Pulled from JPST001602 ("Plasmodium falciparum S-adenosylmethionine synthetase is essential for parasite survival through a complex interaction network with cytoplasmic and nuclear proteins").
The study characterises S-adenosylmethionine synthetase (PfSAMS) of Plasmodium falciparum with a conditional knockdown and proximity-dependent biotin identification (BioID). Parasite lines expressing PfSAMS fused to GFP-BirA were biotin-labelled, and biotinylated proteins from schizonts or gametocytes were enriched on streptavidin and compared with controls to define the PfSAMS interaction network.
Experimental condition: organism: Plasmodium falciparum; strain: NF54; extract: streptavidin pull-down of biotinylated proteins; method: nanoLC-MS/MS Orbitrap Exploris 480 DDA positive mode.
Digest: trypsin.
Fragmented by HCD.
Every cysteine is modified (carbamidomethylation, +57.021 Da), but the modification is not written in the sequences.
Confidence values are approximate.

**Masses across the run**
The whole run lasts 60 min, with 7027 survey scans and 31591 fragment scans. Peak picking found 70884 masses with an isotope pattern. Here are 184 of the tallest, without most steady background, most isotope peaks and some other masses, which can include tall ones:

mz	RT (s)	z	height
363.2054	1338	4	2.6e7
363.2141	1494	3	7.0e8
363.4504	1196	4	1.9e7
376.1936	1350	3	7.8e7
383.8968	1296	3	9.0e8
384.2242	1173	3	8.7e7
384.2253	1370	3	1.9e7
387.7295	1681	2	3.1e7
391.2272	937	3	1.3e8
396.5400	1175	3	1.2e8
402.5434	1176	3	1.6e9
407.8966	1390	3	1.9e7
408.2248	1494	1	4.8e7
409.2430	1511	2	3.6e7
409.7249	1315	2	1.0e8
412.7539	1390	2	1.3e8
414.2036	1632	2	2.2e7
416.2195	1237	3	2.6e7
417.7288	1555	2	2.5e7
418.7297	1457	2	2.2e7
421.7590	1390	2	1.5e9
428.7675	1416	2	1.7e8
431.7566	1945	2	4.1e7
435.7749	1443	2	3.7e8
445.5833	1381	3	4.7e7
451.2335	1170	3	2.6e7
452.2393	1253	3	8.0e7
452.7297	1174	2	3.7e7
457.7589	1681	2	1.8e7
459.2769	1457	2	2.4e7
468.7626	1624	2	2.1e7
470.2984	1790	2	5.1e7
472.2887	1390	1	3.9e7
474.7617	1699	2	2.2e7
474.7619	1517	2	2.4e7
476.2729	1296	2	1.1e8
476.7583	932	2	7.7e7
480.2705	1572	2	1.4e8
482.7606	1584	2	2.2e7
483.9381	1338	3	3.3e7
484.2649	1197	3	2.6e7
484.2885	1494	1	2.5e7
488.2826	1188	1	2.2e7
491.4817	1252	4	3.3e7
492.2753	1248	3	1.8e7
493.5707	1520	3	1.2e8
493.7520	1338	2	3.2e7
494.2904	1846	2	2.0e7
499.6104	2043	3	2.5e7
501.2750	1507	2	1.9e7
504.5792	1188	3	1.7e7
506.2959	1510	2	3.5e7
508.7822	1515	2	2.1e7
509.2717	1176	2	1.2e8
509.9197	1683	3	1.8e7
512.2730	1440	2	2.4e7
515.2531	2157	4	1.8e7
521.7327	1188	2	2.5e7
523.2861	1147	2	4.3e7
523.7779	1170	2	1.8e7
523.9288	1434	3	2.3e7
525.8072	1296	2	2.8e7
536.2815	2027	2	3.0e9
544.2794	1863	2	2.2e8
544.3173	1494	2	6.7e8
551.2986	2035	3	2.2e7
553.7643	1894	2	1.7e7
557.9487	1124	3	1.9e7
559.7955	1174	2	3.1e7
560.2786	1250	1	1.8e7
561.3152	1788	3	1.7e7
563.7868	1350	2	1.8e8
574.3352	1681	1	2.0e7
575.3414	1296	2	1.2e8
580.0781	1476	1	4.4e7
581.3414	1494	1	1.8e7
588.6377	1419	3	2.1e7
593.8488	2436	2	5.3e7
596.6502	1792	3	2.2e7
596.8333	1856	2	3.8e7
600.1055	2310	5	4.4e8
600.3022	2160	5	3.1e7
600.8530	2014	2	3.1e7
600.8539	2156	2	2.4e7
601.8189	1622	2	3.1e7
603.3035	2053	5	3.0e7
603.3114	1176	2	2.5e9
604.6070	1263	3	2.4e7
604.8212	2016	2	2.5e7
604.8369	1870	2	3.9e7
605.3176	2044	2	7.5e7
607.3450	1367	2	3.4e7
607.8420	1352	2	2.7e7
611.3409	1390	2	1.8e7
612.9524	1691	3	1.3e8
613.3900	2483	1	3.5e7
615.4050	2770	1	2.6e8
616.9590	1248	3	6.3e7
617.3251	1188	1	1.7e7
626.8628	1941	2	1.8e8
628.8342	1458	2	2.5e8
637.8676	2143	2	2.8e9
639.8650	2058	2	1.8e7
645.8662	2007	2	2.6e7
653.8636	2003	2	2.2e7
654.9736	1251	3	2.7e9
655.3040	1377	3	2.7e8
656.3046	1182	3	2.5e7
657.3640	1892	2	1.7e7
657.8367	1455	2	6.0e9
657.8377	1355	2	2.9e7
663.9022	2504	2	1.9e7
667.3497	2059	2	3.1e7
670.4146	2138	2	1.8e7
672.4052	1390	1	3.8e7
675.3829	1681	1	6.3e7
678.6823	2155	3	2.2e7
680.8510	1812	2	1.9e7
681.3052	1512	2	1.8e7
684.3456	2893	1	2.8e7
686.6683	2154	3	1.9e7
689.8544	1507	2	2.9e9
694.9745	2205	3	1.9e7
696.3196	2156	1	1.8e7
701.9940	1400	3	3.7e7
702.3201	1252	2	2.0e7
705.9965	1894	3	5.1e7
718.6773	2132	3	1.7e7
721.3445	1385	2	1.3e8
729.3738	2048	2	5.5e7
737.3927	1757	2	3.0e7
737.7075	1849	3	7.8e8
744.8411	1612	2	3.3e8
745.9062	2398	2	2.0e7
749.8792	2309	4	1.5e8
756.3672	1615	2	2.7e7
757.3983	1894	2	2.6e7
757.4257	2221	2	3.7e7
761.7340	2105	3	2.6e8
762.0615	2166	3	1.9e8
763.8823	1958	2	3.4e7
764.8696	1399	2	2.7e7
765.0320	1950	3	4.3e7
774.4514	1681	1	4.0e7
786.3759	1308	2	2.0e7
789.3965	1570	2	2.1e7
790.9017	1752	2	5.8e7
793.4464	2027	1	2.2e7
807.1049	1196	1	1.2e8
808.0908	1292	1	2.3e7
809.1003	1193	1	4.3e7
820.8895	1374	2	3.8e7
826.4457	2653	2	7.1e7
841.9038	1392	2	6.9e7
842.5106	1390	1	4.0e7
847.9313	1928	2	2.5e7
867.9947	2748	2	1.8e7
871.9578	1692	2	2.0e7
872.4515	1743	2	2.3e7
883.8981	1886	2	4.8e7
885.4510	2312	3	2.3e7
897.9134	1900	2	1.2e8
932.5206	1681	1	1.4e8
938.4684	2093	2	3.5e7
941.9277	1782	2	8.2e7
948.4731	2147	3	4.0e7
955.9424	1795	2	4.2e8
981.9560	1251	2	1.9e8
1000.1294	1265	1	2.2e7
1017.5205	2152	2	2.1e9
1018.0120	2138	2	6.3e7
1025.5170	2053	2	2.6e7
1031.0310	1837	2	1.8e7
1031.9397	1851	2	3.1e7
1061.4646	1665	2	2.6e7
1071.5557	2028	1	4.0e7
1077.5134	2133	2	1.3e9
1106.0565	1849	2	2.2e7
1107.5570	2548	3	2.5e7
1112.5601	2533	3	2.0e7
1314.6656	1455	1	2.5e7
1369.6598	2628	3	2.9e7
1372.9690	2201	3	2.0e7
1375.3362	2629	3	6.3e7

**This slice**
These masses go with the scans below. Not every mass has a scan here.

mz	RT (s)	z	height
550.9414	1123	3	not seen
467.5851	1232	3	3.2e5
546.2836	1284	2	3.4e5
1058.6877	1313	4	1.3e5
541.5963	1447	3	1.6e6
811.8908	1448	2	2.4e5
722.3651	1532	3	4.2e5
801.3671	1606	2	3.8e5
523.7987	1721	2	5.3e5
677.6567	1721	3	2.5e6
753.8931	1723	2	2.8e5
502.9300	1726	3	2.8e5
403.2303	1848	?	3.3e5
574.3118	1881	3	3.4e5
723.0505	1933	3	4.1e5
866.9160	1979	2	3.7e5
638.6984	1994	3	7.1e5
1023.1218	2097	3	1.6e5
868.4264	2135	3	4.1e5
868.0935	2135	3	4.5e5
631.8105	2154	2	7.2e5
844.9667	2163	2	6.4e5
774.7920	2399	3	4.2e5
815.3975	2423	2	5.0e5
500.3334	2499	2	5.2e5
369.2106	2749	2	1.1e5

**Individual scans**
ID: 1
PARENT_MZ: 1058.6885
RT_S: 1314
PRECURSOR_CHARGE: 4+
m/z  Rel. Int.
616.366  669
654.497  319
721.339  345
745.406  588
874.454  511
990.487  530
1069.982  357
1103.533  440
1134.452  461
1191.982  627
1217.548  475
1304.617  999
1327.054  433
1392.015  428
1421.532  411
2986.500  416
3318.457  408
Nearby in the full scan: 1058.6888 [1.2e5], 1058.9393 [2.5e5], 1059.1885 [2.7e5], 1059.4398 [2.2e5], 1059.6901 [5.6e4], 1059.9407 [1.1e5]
Assignment: GQKYEDLEEEKEGENDDEEDSNSEESNNDEENELIK
Conf.: tentative
Alternative assignments: none
Peak identities: 616.366 (y_5), 745.406 (y_6), 874.454 (y_7), 1103.533 (y_9), 1217.548 (y_10), 1304.617 (y_11)

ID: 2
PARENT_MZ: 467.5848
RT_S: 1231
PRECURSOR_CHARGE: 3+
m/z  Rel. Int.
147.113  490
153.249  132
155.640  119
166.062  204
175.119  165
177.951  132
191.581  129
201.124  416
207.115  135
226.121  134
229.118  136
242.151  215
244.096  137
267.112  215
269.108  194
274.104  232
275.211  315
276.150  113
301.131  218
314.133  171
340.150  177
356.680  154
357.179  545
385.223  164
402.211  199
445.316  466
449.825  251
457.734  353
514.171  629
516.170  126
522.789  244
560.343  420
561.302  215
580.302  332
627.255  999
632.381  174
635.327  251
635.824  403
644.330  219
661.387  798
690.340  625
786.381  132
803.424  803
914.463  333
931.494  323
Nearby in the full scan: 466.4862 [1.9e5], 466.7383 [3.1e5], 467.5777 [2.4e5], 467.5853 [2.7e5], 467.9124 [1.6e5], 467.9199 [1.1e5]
Assignment: LQDLQLEEREK
Conf.: firm
Alternative assignments: none
Peak identities: 147.113 (y_1), 561.302 (y_4), 690.340 (y_5), 803.424 (y_6), 402.211 (y_6++), 931.494 (y_7), 522.789 (y_8++), 580.302 (y_9++), 644.330 (y_10++), 242.151 (b_2), 357.179 (b_3), 914.463 (y_7-NH3), 457.734 (y_7-NH3++), 635.327 (y_10-H2O++), 635.824 (y_10-NH3++), 340.150 (b_3-NH3), 201.124 (int. DL-CO), 229.118 (int. DL)
Looks chimeric with: SCHELITDGLKK, charge 3, m/z 467.58; its peaks: 445.316 (y_4), 514.171 (b_4), 560.343 (y_5), 627.255 (b_5), 661.387 (y_6)

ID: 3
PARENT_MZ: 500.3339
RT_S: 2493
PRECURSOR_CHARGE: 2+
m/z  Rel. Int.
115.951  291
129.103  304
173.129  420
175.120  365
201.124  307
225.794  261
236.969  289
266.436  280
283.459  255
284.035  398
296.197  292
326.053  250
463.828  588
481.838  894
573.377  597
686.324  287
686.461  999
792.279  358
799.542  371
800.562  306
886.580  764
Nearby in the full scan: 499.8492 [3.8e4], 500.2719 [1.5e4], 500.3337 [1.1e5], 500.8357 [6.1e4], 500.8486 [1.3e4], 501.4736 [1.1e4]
Assignment: ISILTAILR
Conf.: firm
Alternative assignments: none
Peak identities: 175.120 (y_1), 573.377 (y_5), 686.461 (y_6), 799.542 (y_7), 886.580 (y_8), 201.124 (b_2), 296.197 (b_3-H2O), 173.129 (a_2)

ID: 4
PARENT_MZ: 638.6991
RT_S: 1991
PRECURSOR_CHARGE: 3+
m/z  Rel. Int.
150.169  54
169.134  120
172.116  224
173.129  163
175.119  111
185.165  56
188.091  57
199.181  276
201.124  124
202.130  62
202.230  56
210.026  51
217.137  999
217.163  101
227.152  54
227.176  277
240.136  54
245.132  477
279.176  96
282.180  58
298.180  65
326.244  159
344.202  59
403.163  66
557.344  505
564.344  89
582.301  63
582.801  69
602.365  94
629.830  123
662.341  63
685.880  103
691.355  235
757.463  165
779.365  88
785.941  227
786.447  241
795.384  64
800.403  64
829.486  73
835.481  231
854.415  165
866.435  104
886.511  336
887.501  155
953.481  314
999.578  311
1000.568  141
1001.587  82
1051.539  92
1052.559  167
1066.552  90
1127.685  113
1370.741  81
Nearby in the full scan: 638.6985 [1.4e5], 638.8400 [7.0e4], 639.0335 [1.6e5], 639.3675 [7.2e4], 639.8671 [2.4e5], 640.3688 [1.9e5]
Assignment: MLVTVNEKLESLPVSVR
Conf.: firm
Alternative assignments: none
Peak identities: 175.119 (y_1), 557.344 (y_5), 279.176 (y_5++), 757.463 (y_7), 886.511 (y_8), 999.578 (y_9), 1127.685 (y_10), 564.344 (y_10++), 1370.741 (y_12), 685.880 (y_12++), 785.941 (y_14++), 835.481 (y_15++), 245.132 (b_2), 344.202 (b_3), 217.137 (a_2), 173.129 (int. VT-CO), 201.124 (int. VT), 298.180 (int. SLP), 786.447 (y_14++ iso1)

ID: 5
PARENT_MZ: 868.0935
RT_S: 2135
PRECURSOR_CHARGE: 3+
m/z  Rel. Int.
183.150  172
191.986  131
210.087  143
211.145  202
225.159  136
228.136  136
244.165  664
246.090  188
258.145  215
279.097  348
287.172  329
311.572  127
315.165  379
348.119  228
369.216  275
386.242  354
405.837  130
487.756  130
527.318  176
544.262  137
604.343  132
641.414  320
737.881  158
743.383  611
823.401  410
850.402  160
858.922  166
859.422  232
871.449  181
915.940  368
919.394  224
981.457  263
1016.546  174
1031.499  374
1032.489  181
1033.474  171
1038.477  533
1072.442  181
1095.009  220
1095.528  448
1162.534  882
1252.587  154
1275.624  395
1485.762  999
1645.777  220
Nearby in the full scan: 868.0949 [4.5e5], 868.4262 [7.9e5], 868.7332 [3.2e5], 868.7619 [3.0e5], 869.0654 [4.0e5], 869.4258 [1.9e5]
Assignment: VGSGLLNMNACPLIMCDDQRIPK
Conf.: firm
Alternative assignments: none
Peak identities: 244.165 (y_2), 641.414 (y_5), 871.449 (y_7), 1031.499 (y_8), 1162.534 (y_9), 1275.624 (y_10), 1485.762 (y_12), 743.383 (y_12++), 1645.777 (y_13), 823.401 (y_13++), 858.922 (y_14++), 915.940 (y_15++), 981.457 (y_16++), 1038.477 (y_17++), 1095.009 (y_18++), 527.318 (b_6), 850.402 (y_14-NH3++), 183.150 (int. PL-CO), 211.145 (int. PL), 228.136 (int. LN), 246.090 (int. NM), 258.145 (int. SGL), 315.165 (int. GSGL), 859.422 (y_14++ iso1)

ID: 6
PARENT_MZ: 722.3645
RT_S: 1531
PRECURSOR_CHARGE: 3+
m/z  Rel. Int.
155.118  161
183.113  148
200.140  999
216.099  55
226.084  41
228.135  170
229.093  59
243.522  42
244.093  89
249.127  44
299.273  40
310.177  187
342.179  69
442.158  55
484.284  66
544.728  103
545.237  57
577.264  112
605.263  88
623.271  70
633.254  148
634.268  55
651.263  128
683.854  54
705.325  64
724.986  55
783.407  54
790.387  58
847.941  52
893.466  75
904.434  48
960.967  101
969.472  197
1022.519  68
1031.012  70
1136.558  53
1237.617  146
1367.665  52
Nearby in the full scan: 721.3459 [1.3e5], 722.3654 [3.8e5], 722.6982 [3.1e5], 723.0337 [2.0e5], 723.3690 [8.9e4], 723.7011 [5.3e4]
Assignment: NINEESLKTNEEINNIYK
Conf.: firm
Alternative assignments: none
Peak identities: 310.177 (y_2), 893.466 (y_7), 1022.519 (y_8), 1136.558 (y_9), 1237.617 (y_10), 783.407 (y_13++), 847.941 (y_14++), 969.472 (y_16++), 228.135 (b_2), 342.179 (b_3), 960.967 (y_16-NH3++), 200.140 (a_2), 216.099 (int. TN), 226.084 (int. NE-H2O), 229.093 (int. NN), 244.093 (int. NE)

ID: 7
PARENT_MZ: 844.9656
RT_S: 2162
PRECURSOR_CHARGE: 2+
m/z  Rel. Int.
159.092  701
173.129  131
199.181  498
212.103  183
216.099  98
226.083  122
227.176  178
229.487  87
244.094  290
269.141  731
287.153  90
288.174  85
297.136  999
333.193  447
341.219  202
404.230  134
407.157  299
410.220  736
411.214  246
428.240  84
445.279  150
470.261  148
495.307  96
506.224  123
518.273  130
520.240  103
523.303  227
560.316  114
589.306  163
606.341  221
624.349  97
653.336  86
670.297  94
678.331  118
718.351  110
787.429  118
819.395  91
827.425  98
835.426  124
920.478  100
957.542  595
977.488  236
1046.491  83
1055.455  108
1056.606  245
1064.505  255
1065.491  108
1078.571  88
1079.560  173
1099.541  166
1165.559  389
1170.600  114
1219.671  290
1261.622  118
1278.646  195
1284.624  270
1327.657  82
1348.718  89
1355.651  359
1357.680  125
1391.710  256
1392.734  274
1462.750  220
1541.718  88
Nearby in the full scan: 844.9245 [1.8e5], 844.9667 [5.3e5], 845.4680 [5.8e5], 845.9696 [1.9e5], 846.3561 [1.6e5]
Assignment: IINEYVLGNLDNAIK
Conf.: firm
Alternative assignments: none
Peak identities: 445.279 (y_4), 787.429 (y_7), 957.542 (y_9), 1056.606 (y_10), 1219.671 (y_11), 1348.718 (y_12), 1462.750 (y_13), 227.176 (b_2), 341.219 (b_3), 470.261 (b_4), 827.425 (y_8-NH3), 199.181 (a_2), 407.157 (int. NEY), 506.224 (int. NEYV), 520.240 (int. INEY)

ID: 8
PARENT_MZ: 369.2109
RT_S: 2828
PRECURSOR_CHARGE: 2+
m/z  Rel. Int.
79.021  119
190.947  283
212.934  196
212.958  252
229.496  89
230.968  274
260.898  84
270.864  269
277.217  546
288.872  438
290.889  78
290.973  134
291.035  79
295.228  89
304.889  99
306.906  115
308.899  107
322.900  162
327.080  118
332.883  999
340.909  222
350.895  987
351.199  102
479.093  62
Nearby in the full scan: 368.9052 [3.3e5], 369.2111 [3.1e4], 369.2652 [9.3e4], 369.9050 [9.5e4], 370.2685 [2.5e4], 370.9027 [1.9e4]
Assignment: none found

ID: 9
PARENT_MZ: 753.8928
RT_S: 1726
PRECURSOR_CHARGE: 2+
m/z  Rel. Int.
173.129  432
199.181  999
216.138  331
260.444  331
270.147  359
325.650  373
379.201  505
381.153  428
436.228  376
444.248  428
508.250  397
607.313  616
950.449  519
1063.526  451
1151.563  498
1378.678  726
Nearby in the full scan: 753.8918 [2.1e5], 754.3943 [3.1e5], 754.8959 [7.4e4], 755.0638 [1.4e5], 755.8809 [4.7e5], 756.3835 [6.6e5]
Assignment: KSLDLEVDVETMK
Conf.: firm
Alternative assignments: none
Peak identities: 379.201 (y_3), 508.250 (y_4), 607.313 (y_5), 950.449 (y_8), 1063.526 (y_9), 1378.678 (y_12), 216.138 (b_2), 444.248 (b_4)

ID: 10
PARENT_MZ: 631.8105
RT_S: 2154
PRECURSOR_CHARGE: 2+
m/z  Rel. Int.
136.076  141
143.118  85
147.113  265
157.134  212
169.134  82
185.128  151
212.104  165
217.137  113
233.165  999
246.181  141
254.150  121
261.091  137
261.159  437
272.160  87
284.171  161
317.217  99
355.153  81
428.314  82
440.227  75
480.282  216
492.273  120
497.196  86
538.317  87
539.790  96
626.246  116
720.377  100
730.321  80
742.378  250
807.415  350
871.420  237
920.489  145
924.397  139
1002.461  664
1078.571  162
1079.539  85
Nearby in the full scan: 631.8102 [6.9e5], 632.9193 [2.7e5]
Assignment: FLMEFDYAVK
Conf.: firm
Alternative assignments: none
Peak identities: 147.113 (y_1), 246.181 (y_2), 317.217 (y_3), 480.282 (y_4), 742.378 (y_6), 871.420 (y_7), 1002.461 (y_8), 261.159 (b_2), 233.165 (a_2), 261.091 (int. ME), 136.076 (imm. Y)

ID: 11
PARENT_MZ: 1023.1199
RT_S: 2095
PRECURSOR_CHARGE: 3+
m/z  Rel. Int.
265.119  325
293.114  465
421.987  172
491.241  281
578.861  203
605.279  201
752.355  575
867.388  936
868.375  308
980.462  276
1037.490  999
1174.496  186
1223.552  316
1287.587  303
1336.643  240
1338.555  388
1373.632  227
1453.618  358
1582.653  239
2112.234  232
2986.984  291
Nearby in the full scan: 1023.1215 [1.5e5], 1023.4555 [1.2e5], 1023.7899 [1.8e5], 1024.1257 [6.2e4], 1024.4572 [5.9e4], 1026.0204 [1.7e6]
Assignment: YELTPEHDGMLSIQDDGEGLDFNAMNR
Conf.: good
Alternative assignments: none
Peak identities: 491.241 (y_4), 605.279 (y_5), 752.355 (y_6), 867.388 (y_7), 980.462 (y_8), 1037.490 (y_9), 1223.552 (y_11), 1338.555 (y_12), 1453.618 (y_13), 293.114 (b_2), 265.119 (a_2)

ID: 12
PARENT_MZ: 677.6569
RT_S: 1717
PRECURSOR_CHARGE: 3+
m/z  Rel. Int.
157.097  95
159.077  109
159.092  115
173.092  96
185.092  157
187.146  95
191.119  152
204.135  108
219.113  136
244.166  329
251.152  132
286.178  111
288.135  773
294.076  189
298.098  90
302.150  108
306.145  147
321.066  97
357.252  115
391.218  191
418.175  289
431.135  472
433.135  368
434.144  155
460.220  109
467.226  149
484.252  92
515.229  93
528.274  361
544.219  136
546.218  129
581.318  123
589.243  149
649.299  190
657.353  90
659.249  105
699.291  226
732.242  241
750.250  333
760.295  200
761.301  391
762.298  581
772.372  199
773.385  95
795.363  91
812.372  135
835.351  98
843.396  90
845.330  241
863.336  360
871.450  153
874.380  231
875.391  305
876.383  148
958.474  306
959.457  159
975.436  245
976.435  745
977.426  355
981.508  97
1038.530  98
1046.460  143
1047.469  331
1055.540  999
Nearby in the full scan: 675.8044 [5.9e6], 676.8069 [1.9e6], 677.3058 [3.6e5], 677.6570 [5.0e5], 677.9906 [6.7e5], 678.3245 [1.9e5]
Assignment: EGDKCCILPSVDNADLPK
Conf.: firm
Alternative assignments: none
Peak identities: 244.166 (y_2), 357.252 (y_3), 657.353 (y_6), 772.372 (y_7), 871.450 (y_8), 958.474 (y_9), 1055.540 (y_10), 528.274 (y_10++), 750.250 (b_6), 863.336 (b_7), 976.435 (b_8), 1038.530 (y_10-NH3), 732.242 (b_6-H2O), 845.330 (b_7-H2O), 159.077 (a_2)

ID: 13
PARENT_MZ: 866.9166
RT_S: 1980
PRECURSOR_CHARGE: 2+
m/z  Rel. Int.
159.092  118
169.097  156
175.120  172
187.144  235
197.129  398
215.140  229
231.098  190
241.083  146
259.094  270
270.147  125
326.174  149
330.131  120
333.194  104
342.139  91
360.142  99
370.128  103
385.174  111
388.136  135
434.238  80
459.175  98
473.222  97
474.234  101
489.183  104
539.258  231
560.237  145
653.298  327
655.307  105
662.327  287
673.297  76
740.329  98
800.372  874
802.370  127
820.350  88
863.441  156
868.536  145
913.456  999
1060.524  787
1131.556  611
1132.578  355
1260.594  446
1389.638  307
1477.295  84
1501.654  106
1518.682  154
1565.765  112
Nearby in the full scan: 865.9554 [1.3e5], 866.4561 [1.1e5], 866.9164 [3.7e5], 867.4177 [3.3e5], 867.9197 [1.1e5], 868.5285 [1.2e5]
Assignment: LTEEEAFLFNSNYR
Conf.: firm
Alternative assignments: none
Peak identities: 175.120 (y_1), 539.258 (y_4), 653.298 (y_5), 800.372 (y_6), 913.456 (y_7), 1060.524 (y_8), 1131.556 (y_9), 1260.594 (y_10), 1389.638 (y_11), 1518.682 (y_12), 215.140 (b_2), 473.222 (b_4), 673.297 (b_6), 1501.654 (y_12-NH3), 197.129 (b_2-H2O), 326.174 (b_3-H2O), 802.370 (b_7-H2O), 187.144 (a_2), 231.098 (int. TE), 241.083 (int. EE-H2O), 259.094 (int. EE), 330.131 (int. EEA), 360.142 (int. TEE), 388.136 (int. EEE), 489.183 (int. TEEE)

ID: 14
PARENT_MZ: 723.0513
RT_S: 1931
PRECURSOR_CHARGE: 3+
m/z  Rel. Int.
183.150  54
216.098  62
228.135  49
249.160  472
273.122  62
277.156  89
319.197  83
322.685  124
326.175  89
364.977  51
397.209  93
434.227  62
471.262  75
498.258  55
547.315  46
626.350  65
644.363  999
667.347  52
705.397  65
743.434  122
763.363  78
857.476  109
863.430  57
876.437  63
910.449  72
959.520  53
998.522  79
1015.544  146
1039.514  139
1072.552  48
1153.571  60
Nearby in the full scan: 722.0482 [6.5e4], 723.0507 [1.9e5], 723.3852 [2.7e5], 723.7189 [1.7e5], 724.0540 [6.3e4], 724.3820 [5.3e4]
Assignment: YINDKLYELGTNVPLDATK
Conf.: firm
Alternative assignments: none
Peak identities: 319.197 (y_3), 434.227 (y_4), 547.315 (y_5), 644.363 (y_6), 322.685 (y_6++), 743.434 (y_7), 857.476 (y_8), 1015.544 (y_10), 277.156 (b_2), 1039.514 (b_8), 626.350 (y_6-H2O), 998.522 (y_10-NH3), 249.160 (a_2), 216.098 (int. TN), 228.135 (int. IN), 273.122 (int. GTN), 326.175 (int. PLD), 397.209 (int. PLDA), 498.258 (int. PLDAT)

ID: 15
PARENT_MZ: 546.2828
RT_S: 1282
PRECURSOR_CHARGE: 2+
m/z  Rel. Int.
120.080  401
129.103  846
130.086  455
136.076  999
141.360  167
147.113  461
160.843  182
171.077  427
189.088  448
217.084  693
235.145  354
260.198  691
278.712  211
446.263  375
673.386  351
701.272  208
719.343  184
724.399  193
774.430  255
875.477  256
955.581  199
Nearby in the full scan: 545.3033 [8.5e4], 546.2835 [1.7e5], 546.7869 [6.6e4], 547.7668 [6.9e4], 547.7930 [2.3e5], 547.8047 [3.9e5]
Assignment: TDTTNIADIK
Conf.: firm
Alternative assignments: none
Peak identities: 147.113 (y_1), 260.198 (y_2), 446.263 (y_4), 673.386 (y_6), 774.430 (y_7), 875.477 (y_8), 217.084 (b_2), 129.103 (y_1-H2O), 130.086 (y_1-NH3), 189.088 (a_2)

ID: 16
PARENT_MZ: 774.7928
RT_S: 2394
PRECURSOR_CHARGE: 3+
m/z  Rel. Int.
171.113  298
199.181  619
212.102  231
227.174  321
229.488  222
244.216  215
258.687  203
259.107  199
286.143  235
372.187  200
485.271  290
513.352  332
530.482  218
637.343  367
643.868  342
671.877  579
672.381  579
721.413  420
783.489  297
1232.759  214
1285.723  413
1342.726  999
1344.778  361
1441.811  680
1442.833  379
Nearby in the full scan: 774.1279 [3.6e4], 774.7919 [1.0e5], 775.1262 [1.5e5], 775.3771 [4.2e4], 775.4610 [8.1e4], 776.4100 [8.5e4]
Assignment: ILNSGLLAVVGPYEINGVPLKR
Conf.: good
Alternative assignments: none
Peak identities: 513.352 (y_4), 783.489 (y_7), 1285.723 (y_11), 1342.726 (y_12), 671.877 (y_12++), 1441.811 (y_13), 721.413 (y_13++), 227.174 (b_2), 485.271 (b_5), 199.181 (a_2), 171.113 (int. GL), 372.187 (int. LNSG), 672.381 (y_12++ iso1)

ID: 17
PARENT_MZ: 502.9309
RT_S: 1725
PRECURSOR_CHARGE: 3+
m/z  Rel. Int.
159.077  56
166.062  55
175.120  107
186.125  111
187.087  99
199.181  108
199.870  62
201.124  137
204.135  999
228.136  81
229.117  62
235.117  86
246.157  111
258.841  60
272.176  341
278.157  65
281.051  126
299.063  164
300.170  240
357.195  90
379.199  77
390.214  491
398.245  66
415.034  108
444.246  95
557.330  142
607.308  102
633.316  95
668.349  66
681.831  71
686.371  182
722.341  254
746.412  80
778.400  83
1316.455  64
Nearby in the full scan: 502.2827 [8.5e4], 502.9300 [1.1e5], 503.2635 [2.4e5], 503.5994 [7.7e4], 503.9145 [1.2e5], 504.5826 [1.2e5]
The same neutral mass as scan 9, at another charge and at about the same time. Recurring here: that scan's b_4, y_3 and y_5.
Assignment: KSLDLEVDVETMK
Conf.: firm
Alternative assignments: none
Peak identities: 278.157 (y_2), 379.199 (y_3), 607.308 (y_5), 722.341 (y_6), 444.246 (b_4), 557.330 (b_5), 686.371 (b_6)

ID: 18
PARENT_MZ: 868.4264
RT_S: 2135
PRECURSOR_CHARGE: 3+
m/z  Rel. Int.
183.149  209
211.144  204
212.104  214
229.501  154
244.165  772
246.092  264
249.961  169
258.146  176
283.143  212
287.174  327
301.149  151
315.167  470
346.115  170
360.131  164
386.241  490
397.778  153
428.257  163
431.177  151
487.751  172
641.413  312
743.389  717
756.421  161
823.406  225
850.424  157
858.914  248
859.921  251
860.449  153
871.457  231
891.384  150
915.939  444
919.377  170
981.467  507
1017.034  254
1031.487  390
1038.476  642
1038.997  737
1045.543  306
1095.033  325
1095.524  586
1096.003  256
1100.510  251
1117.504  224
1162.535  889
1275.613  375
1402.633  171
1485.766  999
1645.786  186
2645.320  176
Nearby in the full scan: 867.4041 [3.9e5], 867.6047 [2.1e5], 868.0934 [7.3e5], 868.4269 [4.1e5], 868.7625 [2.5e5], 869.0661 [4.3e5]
Assignment: VGSGLLNMNACPLIMCDDQRIPK as its M+1 isotope
Conf.: firm
Alternative assignments: none
Peak identities: 244.165 (y_2), 641.413 (y_5), 756.421 (y_6), 871.457 (y_7), 1031.487 (y_8), 1162.535 (y_9), 1275.613 (y_10), 1485.766 (y_12), 743.389 (y_12++), 1645.786 (y_13), 823.406 (y_13++), 858.914 (y_14++), 915.939 (y_15++), 981.467 (y_16++), 1038.476 (y_17++), 1095.033 (y_18++), 301.149 (b_4), 1117.504 (b_11), 283.143 (b_4-H2O), 183.149 (int. PL-CO), 211.144 (int. PL), 246.092 (int. NM), 258.146 (int. SGL), 315.167 (int. GSGL), 346.115 (int. NAC), 360.131 (int. NMN)

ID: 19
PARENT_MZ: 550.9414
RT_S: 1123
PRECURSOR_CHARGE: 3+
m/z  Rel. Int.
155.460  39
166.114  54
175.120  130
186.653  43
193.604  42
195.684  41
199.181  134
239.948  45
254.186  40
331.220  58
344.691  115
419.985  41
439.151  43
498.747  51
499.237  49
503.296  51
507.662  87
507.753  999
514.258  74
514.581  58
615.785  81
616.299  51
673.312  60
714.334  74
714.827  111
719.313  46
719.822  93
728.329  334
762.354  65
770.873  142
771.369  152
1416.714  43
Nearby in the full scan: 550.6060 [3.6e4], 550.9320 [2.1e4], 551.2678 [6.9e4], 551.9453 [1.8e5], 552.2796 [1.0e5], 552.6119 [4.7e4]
Assignment: unknown

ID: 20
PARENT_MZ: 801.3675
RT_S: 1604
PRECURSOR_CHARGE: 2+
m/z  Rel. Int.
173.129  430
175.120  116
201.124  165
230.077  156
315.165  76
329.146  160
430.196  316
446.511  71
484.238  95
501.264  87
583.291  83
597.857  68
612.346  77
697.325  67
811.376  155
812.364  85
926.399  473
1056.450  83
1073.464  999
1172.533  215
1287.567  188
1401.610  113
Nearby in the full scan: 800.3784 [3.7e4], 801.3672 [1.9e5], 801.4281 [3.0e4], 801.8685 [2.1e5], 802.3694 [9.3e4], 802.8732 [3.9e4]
Assignment: SLNDVFDNNSSYAR
Conf.: firm
Alternative assignments: none
Peak identities: 175.120 (y_1), 583.291 (y_5), 697.325 (y_6), 811.376 (y_7), 926.399 (y_8), 1073.464 (y_9), 1172.533 (y_10), 1287.567 (y_11), 1401.610 (y_12), 201.124 (b_2), 315.165 (b_3), 430.196 (b_4), 1056.450 (y_9-NH3), 173.129 (a_2), 230.077 (int. ND), 329.146 (int. NDV)

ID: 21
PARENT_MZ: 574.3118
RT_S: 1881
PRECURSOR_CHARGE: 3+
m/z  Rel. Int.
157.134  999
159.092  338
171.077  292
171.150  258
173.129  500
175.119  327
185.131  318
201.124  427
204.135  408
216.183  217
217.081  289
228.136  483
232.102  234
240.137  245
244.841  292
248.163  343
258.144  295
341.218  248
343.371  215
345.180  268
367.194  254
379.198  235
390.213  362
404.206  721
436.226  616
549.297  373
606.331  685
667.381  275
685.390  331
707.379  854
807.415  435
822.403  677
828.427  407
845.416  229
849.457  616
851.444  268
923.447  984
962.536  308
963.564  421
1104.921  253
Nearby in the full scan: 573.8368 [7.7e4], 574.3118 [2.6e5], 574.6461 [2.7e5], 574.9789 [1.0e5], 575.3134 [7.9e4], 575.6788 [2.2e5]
Assignment: EKNILSITDTGIGMTK
Conf.: firm
Alternative assignments: none
Peak identities: 248.163 (y_2), 379.198 (y_3), 436.226 (y_4), 549.297 (y_5), 606.331 (y_6), 707.379 (y_7), 822.403 (y_8), 923.447 (y_9), 258.144 (b_2), 685.390 (b_6), 345.180 (y_7-H2O++), 240.137 (b_2-H2O), 667.381 (b_6-H2O), 228.136 (int. GIG), 341.218 (int. NIL)

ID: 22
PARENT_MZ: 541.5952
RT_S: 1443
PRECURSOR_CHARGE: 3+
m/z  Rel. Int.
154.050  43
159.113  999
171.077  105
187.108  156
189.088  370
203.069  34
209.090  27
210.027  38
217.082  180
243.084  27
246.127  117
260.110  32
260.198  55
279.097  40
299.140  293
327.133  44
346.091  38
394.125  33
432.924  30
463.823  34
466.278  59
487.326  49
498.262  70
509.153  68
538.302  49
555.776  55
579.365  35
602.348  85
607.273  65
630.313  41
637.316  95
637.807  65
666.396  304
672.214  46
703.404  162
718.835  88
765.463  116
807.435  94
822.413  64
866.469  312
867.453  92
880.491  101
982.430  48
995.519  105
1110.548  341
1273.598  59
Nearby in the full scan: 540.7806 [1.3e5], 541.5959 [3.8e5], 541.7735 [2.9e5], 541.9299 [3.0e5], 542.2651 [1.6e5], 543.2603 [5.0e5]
Assignment: SVYYDDDVSLYRK
Conf.: firm
Alternative assignments: none
Peak identities: 466.278 (y_3), 579.365 (y_4), 666.396 (y_5), 765.463 (y_6), 880.491 (y_7), 995.519 (y_8), 498.262 (y_8++), 1110.548 (y_9), 555.776 (y_9++), 1273.598 (y_10), 718.835 (y_11++), 187.108 (b_2), 159.113 (a_2), 279.097 (int. YD), 299.140 (int. YY-CO), 327.133 (int. YY), 346.091 (int. DDD), 394.125 (int. YDD), 509.153 (int. YDDD)

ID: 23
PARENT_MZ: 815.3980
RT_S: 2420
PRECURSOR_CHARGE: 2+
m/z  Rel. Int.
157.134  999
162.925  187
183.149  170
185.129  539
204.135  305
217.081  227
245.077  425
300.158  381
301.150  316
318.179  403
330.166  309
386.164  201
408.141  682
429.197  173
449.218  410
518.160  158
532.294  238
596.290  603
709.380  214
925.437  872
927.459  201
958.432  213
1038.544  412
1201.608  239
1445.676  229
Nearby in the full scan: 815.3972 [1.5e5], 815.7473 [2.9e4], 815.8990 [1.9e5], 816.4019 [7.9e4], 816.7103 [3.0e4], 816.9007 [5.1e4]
Assignment: AIDEYISEIFMNGK
Conf.: firm
Alternative assignments: none
Peak identities: 204.135 (y_2), 318.179 (y_3), 449.218 (y_4), 596.290 (y_5), 709.380 (y_6), 925.437 (y_8), 1038.544 (y_9), 1201.608 (y_10), 1445.676 (y_12), 185.129 (b_2), 300.158 (b_3), 429.197 (b_4), 301.150 (y_3-NH3), 157.134 (a_2), 245.077 (int. DE), 330.166 (int. ISE), 408.141 (int. DEY)

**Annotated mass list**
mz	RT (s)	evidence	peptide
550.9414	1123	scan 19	no label
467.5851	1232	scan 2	LQDLQLEEREK
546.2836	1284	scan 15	TDTTNIADIK
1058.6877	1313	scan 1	GQKYEDLEEEKEGENDDEEDSNSEESNNDEENELIK (uncertain)
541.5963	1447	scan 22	SVYYDDDVSLYRK
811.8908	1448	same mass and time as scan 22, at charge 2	SVYYDDDVSLYRK
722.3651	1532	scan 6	NINEESLKTNEEINNIYK
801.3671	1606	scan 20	SLNDVFDNNSSYAR
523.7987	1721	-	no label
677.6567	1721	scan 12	EGDKCCILPSVDNADLPK
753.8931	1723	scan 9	KSLDLEVDVETMK
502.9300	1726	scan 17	KSLDLEVDVETMK
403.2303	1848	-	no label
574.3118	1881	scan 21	EKNILSITDTGIGMTK
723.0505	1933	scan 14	YINDKLYELGTNVPLDATK
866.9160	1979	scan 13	LTEEEAFLFNSNYR
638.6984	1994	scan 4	MLVTVNEKLESLPVSVR
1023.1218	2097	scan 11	YELTPEHDGMLSIQDDGEGLDFNAMNR
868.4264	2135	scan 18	VGSGLLNMNACPLIMCDDQRIPK as its M+1 isotope
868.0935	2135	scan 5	VGSGLLNMNACPLIMCDDQRIPK
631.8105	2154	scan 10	FLMEFDYAVK
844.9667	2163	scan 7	IINEYVLGNLDNAIK
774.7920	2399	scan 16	ILNSGLLAVVGPYEINGVPLKR
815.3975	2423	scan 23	AIDEYISEIFMNGK
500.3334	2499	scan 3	ISILTAILR
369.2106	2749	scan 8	no label